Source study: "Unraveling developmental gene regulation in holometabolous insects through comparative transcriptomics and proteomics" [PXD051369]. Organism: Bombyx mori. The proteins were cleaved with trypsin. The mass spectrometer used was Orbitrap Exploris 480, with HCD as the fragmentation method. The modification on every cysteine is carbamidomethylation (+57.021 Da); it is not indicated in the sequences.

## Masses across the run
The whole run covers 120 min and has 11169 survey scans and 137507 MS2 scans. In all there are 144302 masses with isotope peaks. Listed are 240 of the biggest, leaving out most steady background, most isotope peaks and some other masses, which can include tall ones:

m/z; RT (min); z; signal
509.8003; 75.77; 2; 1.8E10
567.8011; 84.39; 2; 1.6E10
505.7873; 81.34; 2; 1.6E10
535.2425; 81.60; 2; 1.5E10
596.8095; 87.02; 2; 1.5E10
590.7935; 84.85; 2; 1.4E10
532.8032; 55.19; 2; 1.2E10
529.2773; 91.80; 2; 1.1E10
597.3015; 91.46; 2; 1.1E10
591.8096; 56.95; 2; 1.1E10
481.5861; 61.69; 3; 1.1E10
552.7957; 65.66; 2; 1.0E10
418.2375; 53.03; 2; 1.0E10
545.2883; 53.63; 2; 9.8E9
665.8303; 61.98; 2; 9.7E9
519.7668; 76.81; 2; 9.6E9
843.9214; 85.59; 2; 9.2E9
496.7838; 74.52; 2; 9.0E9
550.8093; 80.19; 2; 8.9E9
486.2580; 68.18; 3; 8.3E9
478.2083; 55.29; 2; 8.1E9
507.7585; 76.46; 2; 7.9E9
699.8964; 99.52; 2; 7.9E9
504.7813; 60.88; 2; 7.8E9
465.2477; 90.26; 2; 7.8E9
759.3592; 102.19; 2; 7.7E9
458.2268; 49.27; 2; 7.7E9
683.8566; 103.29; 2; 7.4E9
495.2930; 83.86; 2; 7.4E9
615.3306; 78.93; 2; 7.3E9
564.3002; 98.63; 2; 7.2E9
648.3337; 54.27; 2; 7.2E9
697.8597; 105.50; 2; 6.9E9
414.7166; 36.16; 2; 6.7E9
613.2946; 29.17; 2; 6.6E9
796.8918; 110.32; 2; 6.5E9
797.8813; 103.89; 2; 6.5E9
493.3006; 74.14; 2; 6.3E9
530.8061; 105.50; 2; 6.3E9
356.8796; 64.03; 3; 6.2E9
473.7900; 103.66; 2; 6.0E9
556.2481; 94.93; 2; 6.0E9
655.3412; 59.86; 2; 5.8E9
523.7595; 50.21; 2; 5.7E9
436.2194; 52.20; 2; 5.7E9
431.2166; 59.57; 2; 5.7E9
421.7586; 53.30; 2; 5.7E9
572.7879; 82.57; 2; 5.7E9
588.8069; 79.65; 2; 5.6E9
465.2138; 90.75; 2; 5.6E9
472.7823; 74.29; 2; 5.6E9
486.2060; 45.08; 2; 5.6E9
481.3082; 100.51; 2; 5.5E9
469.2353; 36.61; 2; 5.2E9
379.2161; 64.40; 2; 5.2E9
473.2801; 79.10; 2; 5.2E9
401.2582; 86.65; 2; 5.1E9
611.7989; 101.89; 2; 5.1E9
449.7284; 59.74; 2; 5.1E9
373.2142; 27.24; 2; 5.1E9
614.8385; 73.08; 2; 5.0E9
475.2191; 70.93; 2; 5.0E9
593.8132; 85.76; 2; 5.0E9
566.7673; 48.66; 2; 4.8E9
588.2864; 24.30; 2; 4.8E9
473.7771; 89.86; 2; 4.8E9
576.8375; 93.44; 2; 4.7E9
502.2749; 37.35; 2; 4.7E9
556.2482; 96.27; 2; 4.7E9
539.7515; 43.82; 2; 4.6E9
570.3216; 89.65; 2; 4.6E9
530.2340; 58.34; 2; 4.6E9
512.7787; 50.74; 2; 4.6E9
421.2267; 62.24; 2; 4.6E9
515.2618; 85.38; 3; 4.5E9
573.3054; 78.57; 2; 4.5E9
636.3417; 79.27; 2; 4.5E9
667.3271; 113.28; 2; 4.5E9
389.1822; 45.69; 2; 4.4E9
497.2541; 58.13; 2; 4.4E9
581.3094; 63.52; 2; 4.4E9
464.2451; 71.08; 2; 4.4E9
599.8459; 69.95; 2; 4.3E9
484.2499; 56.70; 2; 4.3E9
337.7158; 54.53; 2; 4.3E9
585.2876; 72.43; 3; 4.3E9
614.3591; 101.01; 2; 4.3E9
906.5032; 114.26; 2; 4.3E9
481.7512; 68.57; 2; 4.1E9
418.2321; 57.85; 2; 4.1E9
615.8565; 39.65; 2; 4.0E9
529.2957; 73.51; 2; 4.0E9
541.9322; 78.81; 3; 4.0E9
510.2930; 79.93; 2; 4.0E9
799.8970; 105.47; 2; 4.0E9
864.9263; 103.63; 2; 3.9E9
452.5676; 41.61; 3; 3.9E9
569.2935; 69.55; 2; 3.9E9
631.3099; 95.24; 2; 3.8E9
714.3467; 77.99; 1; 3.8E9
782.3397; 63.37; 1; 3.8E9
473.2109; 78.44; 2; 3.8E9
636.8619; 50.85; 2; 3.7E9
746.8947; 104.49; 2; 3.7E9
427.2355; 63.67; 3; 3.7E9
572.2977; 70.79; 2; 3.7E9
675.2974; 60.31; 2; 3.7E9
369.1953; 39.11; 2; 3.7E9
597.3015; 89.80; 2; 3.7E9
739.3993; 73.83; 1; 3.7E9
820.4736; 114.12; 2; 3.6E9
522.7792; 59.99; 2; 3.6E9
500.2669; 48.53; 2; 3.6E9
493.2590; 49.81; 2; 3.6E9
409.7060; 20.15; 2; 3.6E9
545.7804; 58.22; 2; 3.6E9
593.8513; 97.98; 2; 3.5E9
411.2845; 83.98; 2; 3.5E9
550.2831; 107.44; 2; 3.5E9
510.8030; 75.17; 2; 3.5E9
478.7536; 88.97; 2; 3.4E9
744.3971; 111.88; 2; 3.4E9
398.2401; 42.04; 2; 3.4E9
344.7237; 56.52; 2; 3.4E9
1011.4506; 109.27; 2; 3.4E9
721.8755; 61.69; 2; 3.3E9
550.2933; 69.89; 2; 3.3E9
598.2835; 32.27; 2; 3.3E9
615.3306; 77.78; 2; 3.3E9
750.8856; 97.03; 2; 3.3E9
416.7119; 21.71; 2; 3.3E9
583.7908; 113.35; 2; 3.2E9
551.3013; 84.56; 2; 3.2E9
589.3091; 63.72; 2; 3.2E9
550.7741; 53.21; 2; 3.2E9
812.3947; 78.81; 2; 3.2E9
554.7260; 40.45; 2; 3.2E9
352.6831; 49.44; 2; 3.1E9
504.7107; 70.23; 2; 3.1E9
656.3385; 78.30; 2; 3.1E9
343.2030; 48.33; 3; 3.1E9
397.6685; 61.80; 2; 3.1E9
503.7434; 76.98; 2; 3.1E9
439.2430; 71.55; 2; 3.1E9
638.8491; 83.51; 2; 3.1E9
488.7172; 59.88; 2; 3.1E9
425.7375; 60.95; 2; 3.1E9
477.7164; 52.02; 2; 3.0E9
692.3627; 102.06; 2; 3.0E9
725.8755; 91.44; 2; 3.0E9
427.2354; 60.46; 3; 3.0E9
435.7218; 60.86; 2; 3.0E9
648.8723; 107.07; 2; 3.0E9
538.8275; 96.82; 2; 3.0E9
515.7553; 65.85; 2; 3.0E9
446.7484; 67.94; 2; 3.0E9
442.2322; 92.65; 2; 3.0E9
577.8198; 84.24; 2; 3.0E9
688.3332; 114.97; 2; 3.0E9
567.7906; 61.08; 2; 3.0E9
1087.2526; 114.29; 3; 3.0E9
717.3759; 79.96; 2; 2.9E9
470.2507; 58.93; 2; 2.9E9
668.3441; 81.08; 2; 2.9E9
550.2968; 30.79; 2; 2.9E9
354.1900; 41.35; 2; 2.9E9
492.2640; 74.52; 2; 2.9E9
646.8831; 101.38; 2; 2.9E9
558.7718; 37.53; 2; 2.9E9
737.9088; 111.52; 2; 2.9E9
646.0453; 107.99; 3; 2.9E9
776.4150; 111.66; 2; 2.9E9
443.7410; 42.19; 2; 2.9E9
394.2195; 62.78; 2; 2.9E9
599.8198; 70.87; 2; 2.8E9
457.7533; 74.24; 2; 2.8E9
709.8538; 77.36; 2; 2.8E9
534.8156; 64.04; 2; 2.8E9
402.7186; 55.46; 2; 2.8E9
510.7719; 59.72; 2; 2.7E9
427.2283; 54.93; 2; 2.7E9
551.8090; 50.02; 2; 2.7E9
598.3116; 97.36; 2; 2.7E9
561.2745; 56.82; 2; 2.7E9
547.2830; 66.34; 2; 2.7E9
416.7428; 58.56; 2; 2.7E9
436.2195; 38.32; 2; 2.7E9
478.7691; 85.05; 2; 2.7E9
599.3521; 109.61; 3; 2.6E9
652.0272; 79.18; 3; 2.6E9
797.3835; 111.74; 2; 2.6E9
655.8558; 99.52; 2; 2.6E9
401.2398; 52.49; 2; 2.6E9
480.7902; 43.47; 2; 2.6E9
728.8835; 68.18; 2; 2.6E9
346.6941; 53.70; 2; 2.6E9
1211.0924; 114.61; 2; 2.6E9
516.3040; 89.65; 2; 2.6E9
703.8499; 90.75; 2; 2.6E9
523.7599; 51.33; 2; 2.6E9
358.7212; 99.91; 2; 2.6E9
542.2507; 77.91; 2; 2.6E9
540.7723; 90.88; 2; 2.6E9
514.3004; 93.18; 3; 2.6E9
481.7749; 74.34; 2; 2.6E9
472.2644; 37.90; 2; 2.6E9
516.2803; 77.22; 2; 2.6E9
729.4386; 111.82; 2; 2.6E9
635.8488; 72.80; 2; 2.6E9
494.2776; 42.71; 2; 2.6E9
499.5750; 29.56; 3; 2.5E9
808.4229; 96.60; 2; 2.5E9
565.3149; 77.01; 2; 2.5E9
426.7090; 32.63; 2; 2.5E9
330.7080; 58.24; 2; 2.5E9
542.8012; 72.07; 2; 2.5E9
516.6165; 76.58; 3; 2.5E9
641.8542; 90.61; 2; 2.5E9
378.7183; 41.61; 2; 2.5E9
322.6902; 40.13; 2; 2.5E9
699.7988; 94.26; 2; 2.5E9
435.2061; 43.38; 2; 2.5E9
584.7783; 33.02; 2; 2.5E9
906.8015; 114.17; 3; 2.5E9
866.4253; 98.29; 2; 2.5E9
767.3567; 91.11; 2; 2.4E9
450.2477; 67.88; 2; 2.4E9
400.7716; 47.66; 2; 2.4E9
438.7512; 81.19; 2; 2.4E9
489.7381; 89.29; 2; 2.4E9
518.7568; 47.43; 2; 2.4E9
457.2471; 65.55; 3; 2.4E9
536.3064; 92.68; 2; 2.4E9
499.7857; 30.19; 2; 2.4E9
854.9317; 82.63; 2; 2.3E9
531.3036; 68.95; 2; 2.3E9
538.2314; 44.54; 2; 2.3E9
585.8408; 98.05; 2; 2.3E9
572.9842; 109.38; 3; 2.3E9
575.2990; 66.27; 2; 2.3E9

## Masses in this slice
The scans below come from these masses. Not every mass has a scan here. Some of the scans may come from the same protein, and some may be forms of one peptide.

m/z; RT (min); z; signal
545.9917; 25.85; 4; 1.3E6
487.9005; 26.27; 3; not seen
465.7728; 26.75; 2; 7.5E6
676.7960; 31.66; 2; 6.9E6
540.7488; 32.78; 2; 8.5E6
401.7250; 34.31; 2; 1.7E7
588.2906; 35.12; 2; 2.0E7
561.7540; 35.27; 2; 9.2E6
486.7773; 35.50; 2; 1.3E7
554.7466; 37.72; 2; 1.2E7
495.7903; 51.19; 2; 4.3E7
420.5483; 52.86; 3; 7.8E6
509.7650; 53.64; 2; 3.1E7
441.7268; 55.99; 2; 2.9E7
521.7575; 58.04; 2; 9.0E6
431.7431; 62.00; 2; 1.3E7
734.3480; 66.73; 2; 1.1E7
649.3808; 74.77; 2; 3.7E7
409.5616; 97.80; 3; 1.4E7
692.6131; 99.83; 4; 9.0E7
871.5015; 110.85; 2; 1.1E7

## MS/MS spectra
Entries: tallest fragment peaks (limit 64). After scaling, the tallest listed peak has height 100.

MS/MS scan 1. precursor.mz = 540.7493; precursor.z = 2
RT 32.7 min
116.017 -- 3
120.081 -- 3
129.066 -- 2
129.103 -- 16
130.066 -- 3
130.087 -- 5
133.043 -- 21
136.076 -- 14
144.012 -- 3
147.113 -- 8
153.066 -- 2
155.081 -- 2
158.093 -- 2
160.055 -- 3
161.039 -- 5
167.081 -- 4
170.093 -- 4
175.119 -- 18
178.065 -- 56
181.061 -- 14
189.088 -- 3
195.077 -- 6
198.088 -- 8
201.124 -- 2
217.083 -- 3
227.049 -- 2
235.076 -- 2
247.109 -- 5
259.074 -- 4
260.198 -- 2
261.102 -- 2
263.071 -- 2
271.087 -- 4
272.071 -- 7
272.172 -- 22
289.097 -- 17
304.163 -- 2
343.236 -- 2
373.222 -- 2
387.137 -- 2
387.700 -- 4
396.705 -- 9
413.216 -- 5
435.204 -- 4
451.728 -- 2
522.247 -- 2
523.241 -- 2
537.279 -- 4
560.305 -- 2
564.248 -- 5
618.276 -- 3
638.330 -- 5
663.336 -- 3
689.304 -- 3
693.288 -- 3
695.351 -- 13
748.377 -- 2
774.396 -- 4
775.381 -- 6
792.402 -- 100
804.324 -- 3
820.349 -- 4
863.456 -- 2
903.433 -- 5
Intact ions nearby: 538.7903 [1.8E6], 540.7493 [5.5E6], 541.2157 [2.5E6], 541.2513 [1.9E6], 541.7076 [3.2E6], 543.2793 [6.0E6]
Peak annotations: 175.119 is y1 | 537.279 is y4 | 638.330 is y5 | 695.351 is y6 | 792.402 is y7 | 396.705 is y7^2 | 289.097 is b2 | 158.093 is y1-NH3 | 774.396 is y7-H2O | 775.381 is y7-NH3 | 387.700 is y7-H2O^2 | 903.433 is y8-NH3 | 451.728 is y8-H2O^2 | 271.087 is b2-H2O | 272.071 is b2-NH3 | 133.043 is a1 | 261.102 is a2 | 155.081 is internal PG | 189.088 is internal TS | 120.081 is imm. F
Candidates:
  CQPGTSFQR - 99%

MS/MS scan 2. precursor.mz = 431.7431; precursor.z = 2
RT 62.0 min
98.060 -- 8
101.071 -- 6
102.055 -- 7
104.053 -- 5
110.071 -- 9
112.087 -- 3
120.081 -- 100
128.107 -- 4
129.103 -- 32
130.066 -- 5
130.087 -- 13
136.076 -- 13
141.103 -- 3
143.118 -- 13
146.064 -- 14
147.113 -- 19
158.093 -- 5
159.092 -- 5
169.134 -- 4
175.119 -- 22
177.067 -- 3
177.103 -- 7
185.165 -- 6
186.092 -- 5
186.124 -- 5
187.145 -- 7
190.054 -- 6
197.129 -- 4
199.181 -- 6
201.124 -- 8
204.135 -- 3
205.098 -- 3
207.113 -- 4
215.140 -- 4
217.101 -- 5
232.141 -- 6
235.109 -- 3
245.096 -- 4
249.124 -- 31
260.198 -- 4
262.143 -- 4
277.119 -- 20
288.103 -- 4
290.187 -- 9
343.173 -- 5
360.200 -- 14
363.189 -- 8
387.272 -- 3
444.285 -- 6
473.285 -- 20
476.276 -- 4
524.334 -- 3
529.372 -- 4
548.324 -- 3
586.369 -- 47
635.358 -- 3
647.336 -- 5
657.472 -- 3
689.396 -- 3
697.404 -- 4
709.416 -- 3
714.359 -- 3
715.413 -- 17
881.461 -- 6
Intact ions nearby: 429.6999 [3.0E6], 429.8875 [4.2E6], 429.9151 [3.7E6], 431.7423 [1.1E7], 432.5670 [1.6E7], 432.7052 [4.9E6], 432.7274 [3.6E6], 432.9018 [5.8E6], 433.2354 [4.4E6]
Peak annotations: 175.119 is y1 | 232.141 is y2 | 360.200 is y3 | 473.285 is y4 | 586.369 is y5 | 715.413 is y6 | 277.119 is b2 | 158.093 is y1-NH3 | 343.173 is y3-NH3 | 697.404 is y6-H2O | 249.124 is a2 | 101.071 is imm. Q | 102.055 is imm. E | 112.087 is imm. R-NH3 | 120.081 is imm. F
Candidates:
  FELIQGR - 99%

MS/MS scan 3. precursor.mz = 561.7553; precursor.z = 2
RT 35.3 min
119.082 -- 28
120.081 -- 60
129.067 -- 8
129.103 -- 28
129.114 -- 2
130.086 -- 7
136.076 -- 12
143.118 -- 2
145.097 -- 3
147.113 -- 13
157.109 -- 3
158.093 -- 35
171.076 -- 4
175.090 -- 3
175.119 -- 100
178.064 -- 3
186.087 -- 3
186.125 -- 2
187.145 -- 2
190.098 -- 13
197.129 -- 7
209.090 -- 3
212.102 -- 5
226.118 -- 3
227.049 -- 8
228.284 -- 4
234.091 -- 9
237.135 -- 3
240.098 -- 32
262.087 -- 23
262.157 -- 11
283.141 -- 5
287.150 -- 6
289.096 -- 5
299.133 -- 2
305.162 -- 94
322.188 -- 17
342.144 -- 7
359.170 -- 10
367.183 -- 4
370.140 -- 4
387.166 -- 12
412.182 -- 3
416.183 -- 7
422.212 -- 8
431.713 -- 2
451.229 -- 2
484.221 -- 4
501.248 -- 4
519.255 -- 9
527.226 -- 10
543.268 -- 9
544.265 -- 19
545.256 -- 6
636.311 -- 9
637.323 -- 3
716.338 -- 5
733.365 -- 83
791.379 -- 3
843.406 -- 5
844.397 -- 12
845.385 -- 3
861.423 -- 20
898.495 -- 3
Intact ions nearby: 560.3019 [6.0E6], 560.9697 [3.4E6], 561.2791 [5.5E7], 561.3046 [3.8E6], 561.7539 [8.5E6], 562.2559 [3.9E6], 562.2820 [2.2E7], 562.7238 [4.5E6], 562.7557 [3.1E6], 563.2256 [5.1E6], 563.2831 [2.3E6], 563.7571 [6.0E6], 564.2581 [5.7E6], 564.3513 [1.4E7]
Peak annotations: 175.119 is y1 | 322.188 is y2 | 451.229 is y3 | 636.311 is y5 | 733.365 is y6 | 367.183 is y6^2 | 861.423 is y7 | 262.087 is b2 | 157.109 is y1-H2O | 158.093 is y1-NH3 | 305.162 is y2-NH3 | 716.338 is y6-NH3 | 843.406 is y7-H2O | 844.397 is y7-NH3 | 422.212 is y7-H2O^2 | 234.091 is a2 | 186.087 is internal GQ | 226.118 is internal QP | 283.141 is internal QPG | 289.096 is internal CQ | 412.182 is internal PGQE | 120.081 is imm. F | 129.114 is imm. R
Candidates:
  TCQPGQEFR - 99%

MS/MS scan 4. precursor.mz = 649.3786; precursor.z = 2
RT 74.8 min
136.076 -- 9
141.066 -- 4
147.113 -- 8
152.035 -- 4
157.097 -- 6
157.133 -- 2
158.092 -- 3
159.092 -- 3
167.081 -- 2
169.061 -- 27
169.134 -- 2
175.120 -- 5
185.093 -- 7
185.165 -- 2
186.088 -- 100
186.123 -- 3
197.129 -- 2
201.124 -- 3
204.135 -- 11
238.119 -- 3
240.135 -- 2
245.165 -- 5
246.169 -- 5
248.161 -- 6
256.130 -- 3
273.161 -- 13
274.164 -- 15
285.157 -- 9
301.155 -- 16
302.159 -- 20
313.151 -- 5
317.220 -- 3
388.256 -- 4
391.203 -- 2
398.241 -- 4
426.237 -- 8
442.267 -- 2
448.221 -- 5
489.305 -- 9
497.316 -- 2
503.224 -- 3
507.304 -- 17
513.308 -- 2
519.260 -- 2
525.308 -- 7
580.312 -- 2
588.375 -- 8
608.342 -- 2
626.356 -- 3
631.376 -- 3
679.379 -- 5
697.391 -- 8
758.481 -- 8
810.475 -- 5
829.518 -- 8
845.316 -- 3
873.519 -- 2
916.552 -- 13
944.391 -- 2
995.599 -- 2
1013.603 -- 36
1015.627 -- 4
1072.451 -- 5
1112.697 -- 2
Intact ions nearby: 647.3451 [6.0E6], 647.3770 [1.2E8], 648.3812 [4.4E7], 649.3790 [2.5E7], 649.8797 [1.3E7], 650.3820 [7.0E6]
Peak annotations: 147.113 is y1 | 204.135 is y2 | 317.220 is y3 | 388.256 is y4 | 489.305 is y5 | 588.375 is y6 | 758.481 is y8 | 829.518 is y9 | 916.552 is y10 | 1013.603 is y11 | 507.304 is y11^2 | 186.088 is b2 | 285.157 is b3 | 186.123 is y2-H2O | 995.599 is y11-H2O | 169.061 is b2-NH3 | 158.092 is a2 | 157.097 is internal PS-CO | 167.081 is internal PS-H2O | 169.134 is internal VP-CO | 185.093 is internal PS | 197.129 is internal VP | 201.124 is internal VT | 238.119 is internal PSA-H2O | 256.130 is internal PSA | 313.151 is internal PSAG | 426.237 is internal PSAGI | 525.308 is internal PSAGIV
Candidates:
  GQVPSAGIVTAIGK - 99%

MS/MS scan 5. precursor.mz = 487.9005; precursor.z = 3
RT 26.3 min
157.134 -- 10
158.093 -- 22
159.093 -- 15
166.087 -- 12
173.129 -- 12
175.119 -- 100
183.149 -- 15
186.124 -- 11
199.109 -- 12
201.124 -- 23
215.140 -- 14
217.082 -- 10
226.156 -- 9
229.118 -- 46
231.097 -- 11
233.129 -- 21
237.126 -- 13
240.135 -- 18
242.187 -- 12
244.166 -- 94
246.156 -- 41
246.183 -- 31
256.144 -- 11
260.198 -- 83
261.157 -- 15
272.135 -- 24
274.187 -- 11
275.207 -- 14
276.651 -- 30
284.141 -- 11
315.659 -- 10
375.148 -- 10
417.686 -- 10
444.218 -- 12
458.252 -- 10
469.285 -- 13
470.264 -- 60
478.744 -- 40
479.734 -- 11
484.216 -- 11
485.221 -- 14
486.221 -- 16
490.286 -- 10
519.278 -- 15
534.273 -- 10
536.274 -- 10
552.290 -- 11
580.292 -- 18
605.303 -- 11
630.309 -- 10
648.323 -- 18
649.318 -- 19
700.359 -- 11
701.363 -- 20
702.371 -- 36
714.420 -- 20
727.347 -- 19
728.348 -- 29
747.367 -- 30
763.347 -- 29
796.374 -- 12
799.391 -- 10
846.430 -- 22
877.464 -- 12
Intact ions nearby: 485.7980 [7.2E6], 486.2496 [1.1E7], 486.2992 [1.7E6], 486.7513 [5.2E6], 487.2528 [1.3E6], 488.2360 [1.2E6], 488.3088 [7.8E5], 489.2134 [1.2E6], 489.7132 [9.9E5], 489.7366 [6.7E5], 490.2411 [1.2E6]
Peak annotations: 275.207 is y2 | 519.278 is y4 | 648.323 is y5 | 763.347 is y6 | 630.309 is y5-H2O | 315.659 is y5-H2O^2 | 580.292 is b5-H2O | 796.374 is b7-H2O | 159.093 is imm. W
Candidates:
  EGKPWTDEDEKK - 90%

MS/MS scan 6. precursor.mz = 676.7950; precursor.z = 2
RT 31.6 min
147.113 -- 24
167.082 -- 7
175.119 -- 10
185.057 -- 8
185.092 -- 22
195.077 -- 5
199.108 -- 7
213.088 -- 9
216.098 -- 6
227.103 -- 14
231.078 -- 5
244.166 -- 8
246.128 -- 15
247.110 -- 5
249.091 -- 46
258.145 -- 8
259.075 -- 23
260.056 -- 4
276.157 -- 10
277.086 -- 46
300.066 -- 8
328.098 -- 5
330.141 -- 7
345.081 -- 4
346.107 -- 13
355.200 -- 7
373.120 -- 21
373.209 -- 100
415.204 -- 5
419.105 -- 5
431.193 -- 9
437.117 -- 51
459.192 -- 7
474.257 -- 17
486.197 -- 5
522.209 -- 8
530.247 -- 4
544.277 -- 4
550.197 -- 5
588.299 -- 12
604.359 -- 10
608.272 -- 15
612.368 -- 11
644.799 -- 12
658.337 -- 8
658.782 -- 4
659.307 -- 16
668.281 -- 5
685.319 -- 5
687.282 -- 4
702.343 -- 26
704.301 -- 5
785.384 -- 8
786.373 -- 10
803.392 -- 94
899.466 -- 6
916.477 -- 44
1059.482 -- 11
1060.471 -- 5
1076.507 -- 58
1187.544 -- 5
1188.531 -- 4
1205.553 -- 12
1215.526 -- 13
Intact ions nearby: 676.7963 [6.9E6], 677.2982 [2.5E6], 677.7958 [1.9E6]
Peak annotations: 147.113 is y1 | 276.157 is y2 | 373.209 is y3 | 474.257 is y4 | 588.299 is y5 | 702.343 is y6 | 803.392 is y7 | 916.477 is y8 | 1076.507 is y9 | 1205.553 is y10 | 277.086 is b2 | 437.117 is b3 | 550.197 is b4 | 258.145 is y2-H2O | 355.200 is y3-H2O | 685.319 is y6-NH3 | 785.384 is y7-H2O | 1059.482 is y9-NH3 | 530.247 is y9-NH3^2 | 1187.544 is y10-H2O | 1188.531 is y10-NH3 | 213.088 is b2-CH4SO | 259.075 is b2-H2O | 373.120 is b3-CH4SO | 419.105 is b3-H2O | 249.091 is a2 | 522.209 is a4 | 644.799 is precursor-CH4SO^2 | 668.281 is precursor-NH3^2 | 199.108 is internal TP | 216.098 is internal TN | 227.103 is internal PE | 330.141 is internal TNN | 431.193 is internal TNNT
Candidates:
  M[Oxidation]ECITNNTPEK - 99%

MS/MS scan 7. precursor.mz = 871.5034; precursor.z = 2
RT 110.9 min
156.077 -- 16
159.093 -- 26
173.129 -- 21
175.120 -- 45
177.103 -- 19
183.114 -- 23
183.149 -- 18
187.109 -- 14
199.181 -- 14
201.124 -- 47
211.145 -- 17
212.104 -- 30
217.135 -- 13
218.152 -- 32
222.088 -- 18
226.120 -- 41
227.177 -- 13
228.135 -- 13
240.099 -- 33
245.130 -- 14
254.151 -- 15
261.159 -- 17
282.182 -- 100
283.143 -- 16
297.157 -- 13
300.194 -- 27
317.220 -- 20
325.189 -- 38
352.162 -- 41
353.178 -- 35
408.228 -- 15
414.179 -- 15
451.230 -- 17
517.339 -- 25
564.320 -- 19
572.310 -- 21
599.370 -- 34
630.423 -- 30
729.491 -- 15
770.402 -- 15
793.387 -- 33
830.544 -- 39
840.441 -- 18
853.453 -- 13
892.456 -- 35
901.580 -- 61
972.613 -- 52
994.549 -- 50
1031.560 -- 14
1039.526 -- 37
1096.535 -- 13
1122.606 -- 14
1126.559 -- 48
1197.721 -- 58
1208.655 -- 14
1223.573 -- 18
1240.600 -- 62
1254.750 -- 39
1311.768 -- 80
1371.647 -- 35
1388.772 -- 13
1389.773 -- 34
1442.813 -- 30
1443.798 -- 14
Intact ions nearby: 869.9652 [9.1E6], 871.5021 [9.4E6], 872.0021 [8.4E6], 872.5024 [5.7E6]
Peak annotations: 218.152 is y2 | 317.220 is y3 | 517.339 is y5 | 630.423 is y6 | 729.491 is y7 | 830.544 is y8 | 901.580 is y9 | 972.613 is y10 | 1197.721 is y12 | 599.370 is y12^2 | 1254.750 is y13 | 1311.768 is y14 | 1442.813 is y15 | 201.124 is b2 | 300.194 is b3 | 770.402 is b8 | 183.114 is b2-H2O | 282.182 is b3-H2O | 1208.655 is b13-NH3 | 173.129 is a2 | 187.109 is internal SV | 212.104 is internal GGP | 226.120 is internal PQ | 283.143 is internal GPQ | 297.157 is internal PQA
Candidates:
  ISVMGGPQAATVLSLVAK - 99%

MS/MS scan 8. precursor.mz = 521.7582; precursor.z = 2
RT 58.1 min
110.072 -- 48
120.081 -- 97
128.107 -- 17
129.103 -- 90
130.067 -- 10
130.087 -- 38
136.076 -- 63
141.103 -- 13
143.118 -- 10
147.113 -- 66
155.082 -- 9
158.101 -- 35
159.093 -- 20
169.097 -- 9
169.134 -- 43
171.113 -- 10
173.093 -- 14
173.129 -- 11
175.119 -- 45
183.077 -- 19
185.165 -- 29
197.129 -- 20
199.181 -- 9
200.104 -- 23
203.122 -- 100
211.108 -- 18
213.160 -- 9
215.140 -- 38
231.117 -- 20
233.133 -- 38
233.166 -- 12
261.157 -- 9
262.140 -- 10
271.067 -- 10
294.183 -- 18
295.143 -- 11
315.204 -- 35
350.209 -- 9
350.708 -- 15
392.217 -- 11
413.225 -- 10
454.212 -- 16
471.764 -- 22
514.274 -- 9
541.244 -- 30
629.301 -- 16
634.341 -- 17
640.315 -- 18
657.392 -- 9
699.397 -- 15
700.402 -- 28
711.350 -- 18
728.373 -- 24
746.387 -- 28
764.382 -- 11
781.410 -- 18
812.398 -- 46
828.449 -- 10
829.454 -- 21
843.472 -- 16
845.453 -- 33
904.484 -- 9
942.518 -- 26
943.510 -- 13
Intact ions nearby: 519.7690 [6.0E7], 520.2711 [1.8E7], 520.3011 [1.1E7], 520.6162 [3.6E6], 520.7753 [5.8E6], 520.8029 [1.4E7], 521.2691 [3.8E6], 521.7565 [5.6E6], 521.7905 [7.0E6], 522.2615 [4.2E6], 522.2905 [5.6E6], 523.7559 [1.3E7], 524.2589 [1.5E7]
Peak annotations: 147.113 is y1 | 294.183 is y2 | 454.212 is y3 | 541.244 is y4 | 640.315 is y5 | 711.350 is y6 | 812.398 is y7 | 231.117 is b2 | 129.103 is y1-H2O | 130.087 is y1-NH3 | 203.122 is a2 | 120.081 is imm. F
Candidates:
  MVTAVSCFK - 99%
Probably mixed in: AQWTLQPAK (2+), giving 200.104 is b2 | 315.204 is y3 | 657.392 is y6 | 728.373 is b6 | 843.472 is y7

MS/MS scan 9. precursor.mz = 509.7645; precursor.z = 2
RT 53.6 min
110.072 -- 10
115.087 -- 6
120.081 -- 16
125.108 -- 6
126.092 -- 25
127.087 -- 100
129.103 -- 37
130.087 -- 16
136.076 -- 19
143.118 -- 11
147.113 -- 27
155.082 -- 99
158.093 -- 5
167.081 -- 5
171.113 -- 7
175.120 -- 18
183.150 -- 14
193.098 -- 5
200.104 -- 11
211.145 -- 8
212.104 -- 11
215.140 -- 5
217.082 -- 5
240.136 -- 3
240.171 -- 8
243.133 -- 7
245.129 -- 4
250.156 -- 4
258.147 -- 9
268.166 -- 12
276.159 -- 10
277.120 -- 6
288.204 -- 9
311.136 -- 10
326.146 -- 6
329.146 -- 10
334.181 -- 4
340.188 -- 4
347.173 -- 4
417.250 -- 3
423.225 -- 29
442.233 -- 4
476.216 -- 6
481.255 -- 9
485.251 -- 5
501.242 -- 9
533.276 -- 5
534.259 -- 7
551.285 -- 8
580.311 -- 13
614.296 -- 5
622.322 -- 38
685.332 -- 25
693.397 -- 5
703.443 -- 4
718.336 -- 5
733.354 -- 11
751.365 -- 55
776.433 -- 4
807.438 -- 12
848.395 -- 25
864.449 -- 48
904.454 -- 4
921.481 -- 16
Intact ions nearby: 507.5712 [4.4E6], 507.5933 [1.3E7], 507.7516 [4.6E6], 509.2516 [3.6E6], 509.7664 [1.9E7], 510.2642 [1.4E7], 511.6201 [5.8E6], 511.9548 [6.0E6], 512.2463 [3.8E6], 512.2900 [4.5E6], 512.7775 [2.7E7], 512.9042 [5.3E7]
Peak annotations: 147.113 is y1 | 276.159 is y2 | 423.225 is y3 | 551.285 is y4 | 622.322 is y5 | 751.365 is y6 | 864.449 is y7 | 481.255 is y8^2 | 155.082 is b2 | 268.166 is b3 | 129.103 is y1-H2O | 130.087 is y1-NH3 | 258.147 is y2-H2O | 533.276 is y4-H2O | 534.259 is y4-NH3 | 733.354 is y6-H2O | 250.156 is b3-H2O | 127.087 is a2 | 240.171 is a3 | 183.150 is internal PL-CO | 200.104 is internal AQ | 211.145 is internal PL | 215.140 is internal LE-CO | 243.133 is internal LE | 277.120 is internal FE | 311.136 is internal EAQ-H2O | 329.146 is internal EAQ | 340.188 is internal PLE | 347.173 is internal AQF | 442.233 is internal LEAQ | 476.216 is internal EAQF | 120.081 is imm. F
Candidates:
  GPLEAQFEK - 99%

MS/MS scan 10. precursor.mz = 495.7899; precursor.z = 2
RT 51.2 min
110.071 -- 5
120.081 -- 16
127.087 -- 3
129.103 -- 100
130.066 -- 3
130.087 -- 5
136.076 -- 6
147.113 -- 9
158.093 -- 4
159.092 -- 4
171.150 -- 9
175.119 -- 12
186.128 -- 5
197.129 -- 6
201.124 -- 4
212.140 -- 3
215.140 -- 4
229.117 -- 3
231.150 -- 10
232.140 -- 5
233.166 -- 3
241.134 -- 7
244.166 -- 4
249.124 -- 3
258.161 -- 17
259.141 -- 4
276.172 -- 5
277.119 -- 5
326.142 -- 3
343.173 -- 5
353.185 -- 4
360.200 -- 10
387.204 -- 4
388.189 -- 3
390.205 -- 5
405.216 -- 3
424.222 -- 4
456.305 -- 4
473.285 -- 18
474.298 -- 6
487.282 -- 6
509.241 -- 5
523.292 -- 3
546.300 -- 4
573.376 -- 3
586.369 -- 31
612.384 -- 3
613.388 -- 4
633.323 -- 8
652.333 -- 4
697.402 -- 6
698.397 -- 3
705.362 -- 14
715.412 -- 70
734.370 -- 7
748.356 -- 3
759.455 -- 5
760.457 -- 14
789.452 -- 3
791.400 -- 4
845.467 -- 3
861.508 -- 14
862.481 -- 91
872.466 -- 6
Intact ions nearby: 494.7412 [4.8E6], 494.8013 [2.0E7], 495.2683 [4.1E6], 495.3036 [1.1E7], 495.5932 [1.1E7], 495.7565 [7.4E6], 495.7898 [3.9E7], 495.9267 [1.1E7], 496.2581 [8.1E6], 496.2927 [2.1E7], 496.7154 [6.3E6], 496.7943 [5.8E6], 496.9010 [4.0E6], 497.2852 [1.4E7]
Relative to scan 2, this peptide measures about 128.09 Da heavier. Shared peaks include that scan's y1, y2, y3, y4, y5 and y6. Shifted by that mass: that scan's b2 to 405.216 (b3 here).
Peak annotations: 175.119 is y1 | 232.140 is y2 | 360.200 is y3 | 473.285 is y4 | 586.369 is y5 | 715.412 is y6 | 862.481 is y7 | 276.172 is b2 | 405.216 is b3 | 158.093 is y1-NH3 | 343.173 is y3-NH3 | 697.402 is y6-H2O | 258.161 is b2-H2O | 387.204 is b3-H2O | 388.189 is b3-NH3 | 487.282 is precursor-NH3^2 | 249.124 is internal FE-CO | 277.119 is internal FE | 390.205 is internal FEL | 120.081 is imm. F
Candidates:
  KFELIQGR - 99%
Probably mixed in: TGPPAVEVTSAEQAK (3+), giving 147.113 is y1 | 353.185 is b4 | 424.222 is b5 | 523.292 is b6 | 633.323 is y6 | 652.333 is b7 | 734.370 is y7

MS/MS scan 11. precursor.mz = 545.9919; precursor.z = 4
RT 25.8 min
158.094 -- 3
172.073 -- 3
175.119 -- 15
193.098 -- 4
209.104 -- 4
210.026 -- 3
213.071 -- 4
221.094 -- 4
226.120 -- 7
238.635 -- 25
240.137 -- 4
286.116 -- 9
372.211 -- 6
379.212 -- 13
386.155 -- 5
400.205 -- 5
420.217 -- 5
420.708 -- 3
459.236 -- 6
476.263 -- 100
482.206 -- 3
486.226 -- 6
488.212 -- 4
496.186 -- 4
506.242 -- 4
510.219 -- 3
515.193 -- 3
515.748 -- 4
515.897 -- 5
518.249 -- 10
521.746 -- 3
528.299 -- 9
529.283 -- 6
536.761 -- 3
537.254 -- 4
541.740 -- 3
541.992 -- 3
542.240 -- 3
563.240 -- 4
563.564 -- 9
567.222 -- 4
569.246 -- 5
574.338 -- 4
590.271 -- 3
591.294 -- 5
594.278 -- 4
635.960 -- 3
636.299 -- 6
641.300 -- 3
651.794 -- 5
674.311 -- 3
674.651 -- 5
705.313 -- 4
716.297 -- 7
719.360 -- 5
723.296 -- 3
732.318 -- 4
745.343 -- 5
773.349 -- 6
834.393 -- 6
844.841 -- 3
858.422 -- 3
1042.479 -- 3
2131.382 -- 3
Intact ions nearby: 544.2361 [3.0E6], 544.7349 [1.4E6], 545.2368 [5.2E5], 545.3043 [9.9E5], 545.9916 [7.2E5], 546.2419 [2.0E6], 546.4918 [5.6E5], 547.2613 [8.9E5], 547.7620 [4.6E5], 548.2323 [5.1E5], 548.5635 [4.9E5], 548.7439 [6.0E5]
Peak annotations: 175.119 is y1 | 379.212 is y3 | 476.263 is y4 | 238.635 is y4^2 | 591.294 is y5 | 719.360 is y6 | 834.393 is y7 | 486.226 is y8^2 | 1042.479 is y9 | 521.746 is y9^2 | 590.271 is y10^2 | 705.313 is y12^2 | 674.311 is y17^3 | 386.155 is b3 | 515.193 is b4 | 488.212 is b12^3 | 569.246 is b14^3 | 158.094 is y1-NH3 | 459.236 is y4-NH3 | 723.296 is b12-NH3^2 | 844.841 is b14-NH3^2 | 541.740 is precursor-NH3^4 | 209.104 is internal HA | 226.120 is internal PQ | 496.186 is internal HDQD | 541.992 is precursor-NH3^4 isotope | 542.240 is precursor-NH3^4 2nd isotope | 674.651 is y17^3 isotope
Candidates:
  CPQEKEETHAHDQDPGFR - 99%

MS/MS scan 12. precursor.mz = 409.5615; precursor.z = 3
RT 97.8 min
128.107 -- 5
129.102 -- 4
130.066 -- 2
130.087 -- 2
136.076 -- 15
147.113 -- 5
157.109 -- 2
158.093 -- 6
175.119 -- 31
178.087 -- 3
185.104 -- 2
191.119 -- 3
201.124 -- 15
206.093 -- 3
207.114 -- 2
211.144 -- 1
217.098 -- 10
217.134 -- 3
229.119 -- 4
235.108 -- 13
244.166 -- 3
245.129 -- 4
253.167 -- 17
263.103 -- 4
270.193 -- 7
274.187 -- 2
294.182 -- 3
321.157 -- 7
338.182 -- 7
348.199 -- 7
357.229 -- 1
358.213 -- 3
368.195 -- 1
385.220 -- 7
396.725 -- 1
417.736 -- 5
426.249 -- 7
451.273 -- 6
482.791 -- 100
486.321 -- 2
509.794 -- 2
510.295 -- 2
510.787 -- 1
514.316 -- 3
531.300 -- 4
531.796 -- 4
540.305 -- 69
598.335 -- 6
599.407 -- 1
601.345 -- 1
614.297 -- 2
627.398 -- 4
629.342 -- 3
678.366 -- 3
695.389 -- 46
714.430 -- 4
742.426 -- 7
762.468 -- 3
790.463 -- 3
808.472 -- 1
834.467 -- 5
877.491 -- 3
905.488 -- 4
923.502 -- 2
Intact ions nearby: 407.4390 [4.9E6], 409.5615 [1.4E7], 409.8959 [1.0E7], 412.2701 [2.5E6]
Peak annotations: 175.119 is y1 | 338.182 is y2 | 598.335 is y4 | 695.389 is y5 | 348.199 is y5^2 | 426.249 is y6^2 | 482.791 is y7^2 | 540.305 is y8^2 | 263.103 is b2 | 629.342 is b5 | 157.109 is y1-H2O | 158.093 is y1-NH3 | 321.157 is y2-NH3 | 678.366 is y5-NH3 | 834.467 is y6-NH3 | 417.736 is y6-NH3^2 | 531.300 is y8-H2O^2 | 531.796 is y8-NH3^2 | 235.108 is a2 | 601.345 is a5 | 201.124 is internal DL-CO | 217.134 is internal PF-CO | 229.119 is internal DL | 245.129 is internal PF | 270.193 is internal LR | 358.213 is internal PFL | 385.220 is internal DLR | 514.316 is internal LRPF | 136.076 is imm. Y
Candidates:
  FDLRPFLYR - 99%

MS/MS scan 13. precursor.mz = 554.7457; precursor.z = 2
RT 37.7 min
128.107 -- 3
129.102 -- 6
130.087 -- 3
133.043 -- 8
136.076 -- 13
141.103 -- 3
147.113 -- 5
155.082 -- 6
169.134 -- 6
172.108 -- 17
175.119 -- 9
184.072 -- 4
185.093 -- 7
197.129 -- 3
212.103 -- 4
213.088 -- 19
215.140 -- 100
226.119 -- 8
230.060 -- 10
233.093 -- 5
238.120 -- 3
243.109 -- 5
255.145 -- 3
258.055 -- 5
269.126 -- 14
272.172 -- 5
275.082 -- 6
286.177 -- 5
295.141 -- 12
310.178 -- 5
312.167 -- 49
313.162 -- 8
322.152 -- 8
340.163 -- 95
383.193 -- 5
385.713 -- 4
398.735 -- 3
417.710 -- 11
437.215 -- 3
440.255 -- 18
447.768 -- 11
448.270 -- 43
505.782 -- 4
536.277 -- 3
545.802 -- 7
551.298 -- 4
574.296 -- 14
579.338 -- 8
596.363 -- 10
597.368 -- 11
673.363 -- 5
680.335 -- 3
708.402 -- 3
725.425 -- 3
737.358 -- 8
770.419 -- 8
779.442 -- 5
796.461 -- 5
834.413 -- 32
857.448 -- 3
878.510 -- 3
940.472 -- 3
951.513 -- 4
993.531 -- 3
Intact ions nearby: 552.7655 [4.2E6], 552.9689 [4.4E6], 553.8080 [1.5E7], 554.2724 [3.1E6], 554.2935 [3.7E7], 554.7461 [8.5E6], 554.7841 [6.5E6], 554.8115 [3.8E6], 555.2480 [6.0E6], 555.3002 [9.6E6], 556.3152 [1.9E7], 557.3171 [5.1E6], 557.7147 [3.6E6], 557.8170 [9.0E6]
Peak annotations: 175.119 is y1 | 551.298 is y4 | 680.335 is y5 | 737.358 is y6 | 834.413 is y7 | 417.710 is y7^2 | 275.082 is b2 | 258.055 is b2-NH3 | 133.043 is a1
Candidates:
  CNPGEQFTR - 90%

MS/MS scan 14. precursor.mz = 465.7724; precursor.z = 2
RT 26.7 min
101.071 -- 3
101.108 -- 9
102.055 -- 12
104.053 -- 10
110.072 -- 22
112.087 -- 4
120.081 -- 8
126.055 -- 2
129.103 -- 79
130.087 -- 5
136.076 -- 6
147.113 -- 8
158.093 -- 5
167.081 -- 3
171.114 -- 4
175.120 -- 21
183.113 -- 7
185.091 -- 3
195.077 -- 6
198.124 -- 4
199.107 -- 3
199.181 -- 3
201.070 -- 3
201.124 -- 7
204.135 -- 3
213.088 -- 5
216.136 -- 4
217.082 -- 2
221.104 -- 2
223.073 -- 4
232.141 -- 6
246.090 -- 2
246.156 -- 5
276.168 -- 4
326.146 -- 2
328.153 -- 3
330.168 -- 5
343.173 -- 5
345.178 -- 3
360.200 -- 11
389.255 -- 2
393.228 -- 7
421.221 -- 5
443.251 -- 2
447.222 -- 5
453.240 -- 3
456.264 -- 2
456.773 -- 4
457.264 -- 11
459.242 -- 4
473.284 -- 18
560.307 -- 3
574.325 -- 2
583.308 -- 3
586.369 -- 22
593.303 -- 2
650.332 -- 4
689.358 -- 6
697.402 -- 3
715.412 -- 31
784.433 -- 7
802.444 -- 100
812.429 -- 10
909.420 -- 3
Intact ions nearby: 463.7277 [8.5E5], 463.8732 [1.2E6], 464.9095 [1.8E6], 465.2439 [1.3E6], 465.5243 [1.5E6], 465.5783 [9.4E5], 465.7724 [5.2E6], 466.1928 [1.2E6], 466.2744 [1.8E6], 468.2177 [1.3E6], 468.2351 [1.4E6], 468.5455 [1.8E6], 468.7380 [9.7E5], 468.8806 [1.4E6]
Peak annotations: 175.120 is y1 | 232.141 is y2 | 360.200 is y3 | 473.284 is y4 | 586.369 is y5 | 715.412 is y6 | 802.444 is y7 | 216.136 is b2 | 345.178 is b3 | 158.093 is y1-NH3 | 343.173 is y3-NH3 | 697.402 is y6-H2O | 784.433 is y7-H2O | 198.124 is b2-H2O | 199.107 is b2-NH3 | 328.153 is b3-NH3 | 101.108 is a1 | 457.264 is precursor-NH3^2 | 217.082 is internal SE | 330.168 is internal SEL | 443.251 is internal SELI | 101.071 is imm. Q | 102.055 is imm. E | 112.087 is imm. R-NH3
Candidates:
  KSELIQGR - 99%

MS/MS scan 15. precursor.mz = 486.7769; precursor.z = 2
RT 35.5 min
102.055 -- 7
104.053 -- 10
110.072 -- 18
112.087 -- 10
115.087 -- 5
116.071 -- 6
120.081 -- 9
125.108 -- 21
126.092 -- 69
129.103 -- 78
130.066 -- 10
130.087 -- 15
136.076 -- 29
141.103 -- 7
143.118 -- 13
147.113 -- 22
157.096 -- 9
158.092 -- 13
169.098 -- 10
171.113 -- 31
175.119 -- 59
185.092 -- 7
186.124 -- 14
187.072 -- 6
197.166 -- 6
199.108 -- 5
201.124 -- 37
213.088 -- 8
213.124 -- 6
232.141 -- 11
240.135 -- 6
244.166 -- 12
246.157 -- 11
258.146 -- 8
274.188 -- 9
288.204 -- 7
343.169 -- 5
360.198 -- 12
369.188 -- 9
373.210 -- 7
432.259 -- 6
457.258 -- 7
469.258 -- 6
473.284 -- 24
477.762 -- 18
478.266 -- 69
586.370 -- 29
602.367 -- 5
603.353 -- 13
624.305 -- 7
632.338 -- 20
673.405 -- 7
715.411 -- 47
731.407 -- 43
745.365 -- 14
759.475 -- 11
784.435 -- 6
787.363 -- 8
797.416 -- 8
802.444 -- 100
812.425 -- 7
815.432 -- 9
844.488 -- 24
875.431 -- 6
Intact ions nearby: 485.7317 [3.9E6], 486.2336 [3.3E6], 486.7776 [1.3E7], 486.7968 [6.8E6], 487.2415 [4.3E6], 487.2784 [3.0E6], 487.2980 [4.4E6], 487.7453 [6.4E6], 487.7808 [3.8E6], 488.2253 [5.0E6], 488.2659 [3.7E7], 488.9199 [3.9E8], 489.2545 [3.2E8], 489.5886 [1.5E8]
Relative to scan 14, the neutral mass is about 42.01 Da heavier. The peaks in common include scan 14's y1, y2, y3, y4, y5, y6 and y7. Moved by the same mass: that scan's b2 to 258.146.
Peak annotations: 175.119 is y1 | 232.141 is y2 | 360.198 is y3 | 473.284 is y4 | 586.370 is y5 | 715.411 is y6 | 802.444 is y7 | 171.113 is b1 | 258.146 is b2 | 158.092 is y1-NH3 | 343.169 is y3-NH3 | 784.435 is y7-H2O | 240.135 is b2-H2O | 143.118 is a1 | 478.266 is precursor-NH3^2 | 102.055 is imm. E | 112.087 is imm. R-NH3
Candidates:
  [Acetyl]-KSELIQGR - 90%

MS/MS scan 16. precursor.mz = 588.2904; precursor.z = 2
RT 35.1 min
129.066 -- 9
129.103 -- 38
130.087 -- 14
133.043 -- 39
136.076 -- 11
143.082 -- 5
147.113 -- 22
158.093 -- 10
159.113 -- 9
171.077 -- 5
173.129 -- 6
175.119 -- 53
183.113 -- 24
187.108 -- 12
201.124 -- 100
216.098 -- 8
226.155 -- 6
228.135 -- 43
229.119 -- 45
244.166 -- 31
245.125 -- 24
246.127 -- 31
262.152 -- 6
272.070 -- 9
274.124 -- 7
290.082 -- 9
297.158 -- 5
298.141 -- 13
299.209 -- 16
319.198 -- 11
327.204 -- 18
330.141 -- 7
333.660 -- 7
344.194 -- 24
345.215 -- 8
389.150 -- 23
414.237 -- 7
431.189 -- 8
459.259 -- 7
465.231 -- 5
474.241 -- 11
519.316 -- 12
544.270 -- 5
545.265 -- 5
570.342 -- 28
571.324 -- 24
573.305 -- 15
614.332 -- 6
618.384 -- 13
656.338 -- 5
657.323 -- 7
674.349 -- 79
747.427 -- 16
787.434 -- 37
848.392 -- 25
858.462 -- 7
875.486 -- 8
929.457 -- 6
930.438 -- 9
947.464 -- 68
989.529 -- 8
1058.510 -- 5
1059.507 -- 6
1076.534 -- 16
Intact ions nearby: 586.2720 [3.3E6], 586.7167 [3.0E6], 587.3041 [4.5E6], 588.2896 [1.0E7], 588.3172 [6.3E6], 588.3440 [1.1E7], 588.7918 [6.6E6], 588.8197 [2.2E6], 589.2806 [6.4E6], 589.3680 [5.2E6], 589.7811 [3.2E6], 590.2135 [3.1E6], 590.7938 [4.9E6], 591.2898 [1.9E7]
Peak annotations: 147.113 is y1 | 244.166 is y2 | 345.215 is y3 | 459.259 is y4 | 573.305 is y5 | 674.349 is y6 | 787.434 is y7 | 947.464 is y8 | 474.241 is y8^2 | 229.119 is b2 | 389.150 is b3 | 129.103 is y1-H2O | 130.087 is y1-NH3 | 226.155 is y2-H2O | 327.204 is y3-H2O | 656.338 is y6-H2O | 657.323 is y6-NH3 | 929.457 is y8-H2O | 930.438 is y8-NH3 | 465.231 is y8-H2O^2 | 201.124 is a2 | 216.098 is internal TN | 246.127 is internal CI-CO | 272.070 is internal EC-H2O | 274.124 is internal CI | 290.082 is internal EC | 330.141 is internal TNN | 431.189 is internal TNNT | 133.043 is imm. C(cam)
Candidates:
  VECITNNTPK - 99%
Probably mixed in: VSNQEVTVTAK (2+), giving 187.108 is b2 | 319.198 is y3 | 519.316 is y5 | 618.384 is y6 | 747.427 is y7 | 875.486 is y8 | 989.529 is y9

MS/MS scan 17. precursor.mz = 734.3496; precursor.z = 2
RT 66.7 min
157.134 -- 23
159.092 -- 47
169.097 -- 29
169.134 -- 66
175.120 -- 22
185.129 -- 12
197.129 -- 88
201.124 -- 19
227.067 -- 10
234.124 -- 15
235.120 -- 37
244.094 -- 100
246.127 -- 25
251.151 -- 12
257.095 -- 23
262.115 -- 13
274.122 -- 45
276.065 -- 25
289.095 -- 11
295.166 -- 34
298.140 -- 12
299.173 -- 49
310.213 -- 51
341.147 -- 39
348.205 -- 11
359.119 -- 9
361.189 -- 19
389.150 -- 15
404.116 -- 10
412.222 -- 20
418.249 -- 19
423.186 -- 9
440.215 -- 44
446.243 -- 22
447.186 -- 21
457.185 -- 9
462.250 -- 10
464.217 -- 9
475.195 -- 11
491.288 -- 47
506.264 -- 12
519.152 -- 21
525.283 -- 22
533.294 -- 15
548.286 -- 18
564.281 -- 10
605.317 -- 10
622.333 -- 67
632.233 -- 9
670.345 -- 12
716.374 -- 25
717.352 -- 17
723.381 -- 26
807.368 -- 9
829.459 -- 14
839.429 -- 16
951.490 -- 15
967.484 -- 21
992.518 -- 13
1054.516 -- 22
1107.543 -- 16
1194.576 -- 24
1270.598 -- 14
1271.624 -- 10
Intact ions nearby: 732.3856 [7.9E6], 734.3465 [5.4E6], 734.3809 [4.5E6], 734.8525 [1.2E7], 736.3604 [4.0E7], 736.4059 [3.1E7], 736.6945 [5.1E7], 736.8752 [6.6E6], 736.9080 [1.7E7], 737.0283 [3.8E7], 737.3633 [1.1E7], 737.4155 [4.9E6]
Peak annotations: 525.283 is y5 | 622.333 is y6 | 723.381 is y7 | 951.490 is y9 | 1194.576 is y11 | 274.122 is b2 | 389.150 is b3 | 632.233 is b5 | 246.127 is a2
Candidates:
  LCDQDITPHINAA - 99%

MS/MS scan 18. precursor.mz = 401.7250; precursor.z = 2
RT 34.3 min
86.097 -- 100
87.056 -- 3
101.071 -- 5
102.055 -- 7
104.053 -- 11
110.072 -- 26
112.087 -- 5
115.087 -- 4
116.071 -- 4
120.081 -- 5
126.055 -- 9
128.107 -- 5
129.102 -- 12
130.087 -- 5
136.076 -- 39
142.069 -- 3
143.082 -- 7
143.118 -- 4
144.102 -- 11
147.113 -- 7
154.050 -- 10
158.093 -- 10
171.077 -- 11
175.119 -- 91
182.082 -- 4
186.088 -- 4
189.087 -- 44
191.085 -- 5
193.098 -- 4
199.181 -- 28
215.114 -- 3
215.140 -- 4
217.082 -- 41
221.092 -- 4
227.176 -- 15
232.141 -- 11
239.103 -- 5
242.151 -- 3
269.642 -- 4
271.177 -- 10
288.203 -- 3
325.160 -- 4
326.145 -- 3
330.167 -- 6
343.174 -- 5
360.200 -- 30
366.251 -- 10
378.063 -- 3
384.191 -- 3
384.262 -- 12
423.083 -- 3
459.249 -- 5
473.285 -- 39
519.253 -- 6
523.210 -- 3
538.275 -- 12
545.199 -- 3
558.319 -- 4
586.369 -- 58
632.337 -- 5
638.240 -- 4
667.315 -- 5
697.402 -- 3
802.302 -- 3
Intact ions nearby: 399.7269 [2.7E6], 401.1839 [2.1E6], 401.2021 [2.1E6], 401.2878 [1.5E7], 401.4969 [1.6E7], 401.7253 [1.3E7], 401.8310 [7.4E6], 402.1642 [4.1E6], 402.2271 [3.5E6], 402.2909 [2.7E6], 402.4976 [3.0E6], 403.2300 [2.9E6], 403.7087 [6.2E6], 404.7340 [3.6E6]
Compared with scan 14, this peptide measures about 128.09 Da lighter. Recurring here: scan 14's y1, y2, y3, y4 and y5. Moved by the same mass: scan 14's b3 to 217.082 (b2 here).
Peak annotations: 175.119 is y1 | 232.141 is y2 | 360.200 is y3 | 473.285 is y4 | 586.369 is y5 | 217.082 is b2 | 330.167 is b3 | 158.093 is y1-NH3 | 215.114 is y2-NH3 | 343.174 is y3-NH3 | 697.402 is y6-H2O | 189.087 is a2 | 186.088 is internal QG | 199.181 is internal LI-CO | 227.176 is internal LI | 242.151 is internal IQ | 86.097 is imm. L/I | 101.071 is imm. Q | 102.055 is imm. E | 112.087 is imm. R-NH3
Candidates:
  SELIQGR - 80%

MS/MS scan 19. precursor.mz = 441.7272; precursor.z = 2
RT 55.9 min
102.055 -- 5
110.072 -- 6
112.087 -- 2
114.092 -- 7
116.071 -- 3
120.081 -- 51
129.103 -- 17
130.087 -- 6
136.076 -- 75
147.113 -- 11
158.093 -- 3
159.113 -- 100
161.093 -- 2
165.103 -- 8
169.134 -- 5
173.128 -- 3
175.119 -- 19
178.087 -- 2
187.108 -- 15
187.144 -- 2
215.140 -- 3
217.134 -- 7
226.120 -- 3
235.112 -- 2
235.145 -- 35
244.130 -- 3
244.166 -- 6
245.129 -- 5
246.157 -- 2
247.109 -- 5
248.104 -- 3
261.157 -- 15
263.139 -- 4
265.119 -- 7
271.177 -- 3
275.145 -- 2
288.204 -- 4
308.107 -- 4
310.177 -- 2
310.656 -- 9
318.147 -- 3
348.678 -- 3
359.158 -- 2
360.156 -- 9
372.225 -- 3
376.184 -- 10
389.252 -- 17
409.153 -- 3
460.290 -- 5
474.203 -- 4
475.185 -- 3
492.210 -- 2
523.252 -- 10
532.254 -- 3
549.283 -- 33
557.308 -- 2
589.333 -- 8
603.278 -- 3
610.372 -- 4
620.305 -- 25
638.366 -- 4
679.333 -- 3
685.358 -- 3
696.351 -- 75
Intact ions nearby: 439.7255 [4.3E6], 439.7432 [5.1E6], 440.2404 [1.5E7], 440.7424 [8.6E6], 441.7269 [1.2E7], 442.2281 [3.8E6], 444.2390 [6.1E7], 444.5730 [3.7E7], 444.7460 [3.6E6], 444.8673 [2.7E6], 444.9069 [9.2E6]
Peak annotations: 175.119 is y1 | 288.204 is y2 | 389.252 is y3 | 549.283 is y4 | 275.145 is y4^2 | 696.351 is y5 | 348.678 is y5^2 | 187.108 is b2 | 158.093 is y1-NH3 | 271.177 is y2-NH3 | 372.225 is y3-NH3 | 532.254 is y4-NH3 | 159.113 is a2 | 187.144 is internal TL-CO | 215.140 is internal TL | 308.107 is internal FC | 409.153 is internal FCT | 112.087 is imm. R-NH3 | 120.081 is imm. F
Candidates:
  SVFCTLR - 90%

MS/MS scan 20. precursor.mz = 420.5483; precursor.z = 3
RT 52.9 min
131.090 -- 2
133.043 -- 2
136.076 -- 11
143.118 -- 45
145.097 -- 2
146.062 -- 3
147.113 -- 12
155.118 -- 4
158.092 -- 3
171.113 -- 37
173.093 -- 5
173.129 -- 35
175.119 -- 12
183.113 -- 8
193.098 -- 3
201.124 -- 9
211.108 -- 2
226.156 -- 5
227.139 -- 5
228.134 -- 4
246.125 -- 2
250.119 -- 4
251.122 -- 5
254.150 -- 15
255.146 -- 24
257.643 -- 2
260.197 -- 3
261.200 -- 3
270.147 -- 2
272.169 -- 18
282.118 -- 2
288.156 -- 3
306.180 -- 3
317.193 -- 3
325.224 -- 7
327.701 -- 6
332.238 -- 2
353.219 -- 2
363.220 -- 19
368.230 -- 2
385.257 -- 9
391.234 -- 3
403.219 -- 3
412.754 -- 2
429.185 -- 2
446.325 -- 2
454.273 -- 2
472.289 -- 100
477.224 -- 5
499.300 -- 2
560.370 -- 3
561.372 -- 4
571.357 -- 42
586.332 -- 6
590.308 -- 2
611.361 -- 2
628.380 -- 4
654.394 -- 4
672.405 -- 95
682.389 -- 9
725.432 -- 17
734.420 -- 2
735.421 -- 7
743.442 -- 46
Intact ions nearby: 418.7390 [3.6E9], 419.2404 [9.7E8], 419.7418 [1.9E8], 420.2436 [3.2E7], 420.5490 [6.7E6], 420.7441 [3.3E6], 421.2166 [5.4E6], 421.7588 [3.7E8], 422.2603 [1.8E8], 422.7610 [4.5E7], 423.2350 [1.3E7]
Peak annotations: 175.119 is y1 | 317.193 is y3 | 477.224 is y4 | 590.308 is y5 | 282.118 is b3 | 429.185 is b4 | 158.092 is y1-NH3 | 133.043 is imm. C(cam)
Candidates:
  GSHFIQLCAAR - 45%

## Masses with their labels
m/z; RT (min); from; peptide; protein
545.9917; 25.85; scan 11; CPQEKEETHAHDQDPGFR; Pacifastin domain-containing protein (A0A8R2M3V1)
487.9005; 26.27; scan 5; EGKPWTDEDEKK; Probable methylcrotonoyl-CoA carboxylase beta chain, mitochondrial (A0A8R1WF65)
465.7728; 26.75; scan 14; KSELIQGR; Pacifastin domain-containing protein (A0A8R2M3V1)
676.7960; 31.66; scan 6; M[Oxidation]ECITNNTPEK; Pacifastin domain-containing protein (A0A8R2M3V1)
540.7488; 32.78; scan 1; CQPGTSFQR; Pacifastin domain-containing protein (A0A8R2M3V1)
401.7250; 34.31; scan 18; SELIQGR (uncertain); Pacifastin domain-containing protein (A0A8R2M3V1), if the peptide is right
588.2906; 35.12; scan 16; VECITNNTPK; Pacifastin domain-containing protein (A0A8R2M3V1)
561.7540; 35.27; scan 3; TCQPGQEFR; Pacifastin domain-containing protein (A0A8R2M3V1)
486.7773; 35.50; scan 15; [Acetyl]-KSELIQGR; Pacifastin domain-containing protein (A0A8R2M3V1)
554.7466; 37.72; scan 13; CNPGEQFTR; Pacifastin domain-containing protein (A0A8R2M3V1)
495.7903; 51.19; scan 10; KFELIQGR; Pacifastin domain-containing protein (A0A8R2M3V1)
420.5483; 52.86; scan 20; GSHFIQLCAAR (only a guess); Probable methylcrotonoyl-CoA carboxylase beta chain, mitochondrial (A0A8R1WF65), if the peptide is right
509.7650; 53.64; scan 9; GPLEAQFEK; Probable methylcrotonoyl-CoA carboxylase beta chain, mitochondrial (A0A8R1WF65)
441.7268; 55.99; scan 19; SVFCTLR; Pacifastin domain-containing protein (A0A8R2M3V1)
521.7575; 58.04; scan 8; MVTAVSCFK; Probable methylcrotonoyl-CoA carboxylase beta chain, mitochondrial (A0A8R1WF65)
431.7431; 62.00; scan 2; FELIQGR; Pacifastin domain-containing protein (A0A8R2M3V1)
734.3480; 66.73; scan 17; LCDQDITPHINAA; Pacifastin domain-containing protein (A0A8R2M3V1)
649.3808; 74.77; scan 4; GQVPSAGIVTAIGK; Probable methylcrotonoyl-CoA carboxylase beta chain, mitochondrial (A0A8R1WF65)
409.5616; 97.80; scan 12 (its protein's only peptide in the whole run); FDLRPFLYR; Glutamine-dependent NAD(+) synthetase (A0A8R1WL10) (rests on one peptide)
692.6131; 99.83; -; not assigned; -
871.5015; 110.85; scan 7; ISVMGGPQAATVLSLVAK; Probable methylcrotonoyl-CoA carboxylase beta chain, mitochondrial (A0A8R1WF65)

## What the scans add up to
- Scans 1, 2, 3, 6, 10, 11, 13, 14, 15, 16, 17 and 19: 11 peptides of Pacifastin domain-containing protein (A0A8R2M3V1). These scans cover residues 101-109, 137-144, 211-228, 295-304, 524-532, 611-637 and 650-669 of its 669 residues. Scan 18 may belong here too.
- Scans 4, 5, 7, 8 and 9: 5 peptides of Probable methylcrotonoyl-CoA carboxylase beta chain, mitochondrial (101744540, A0A8R1WF65). These scans cover residues 104-117, 419-427, 464-481, 487-498 and 501-509 of its 557 residues. Scan 20 may belong here too.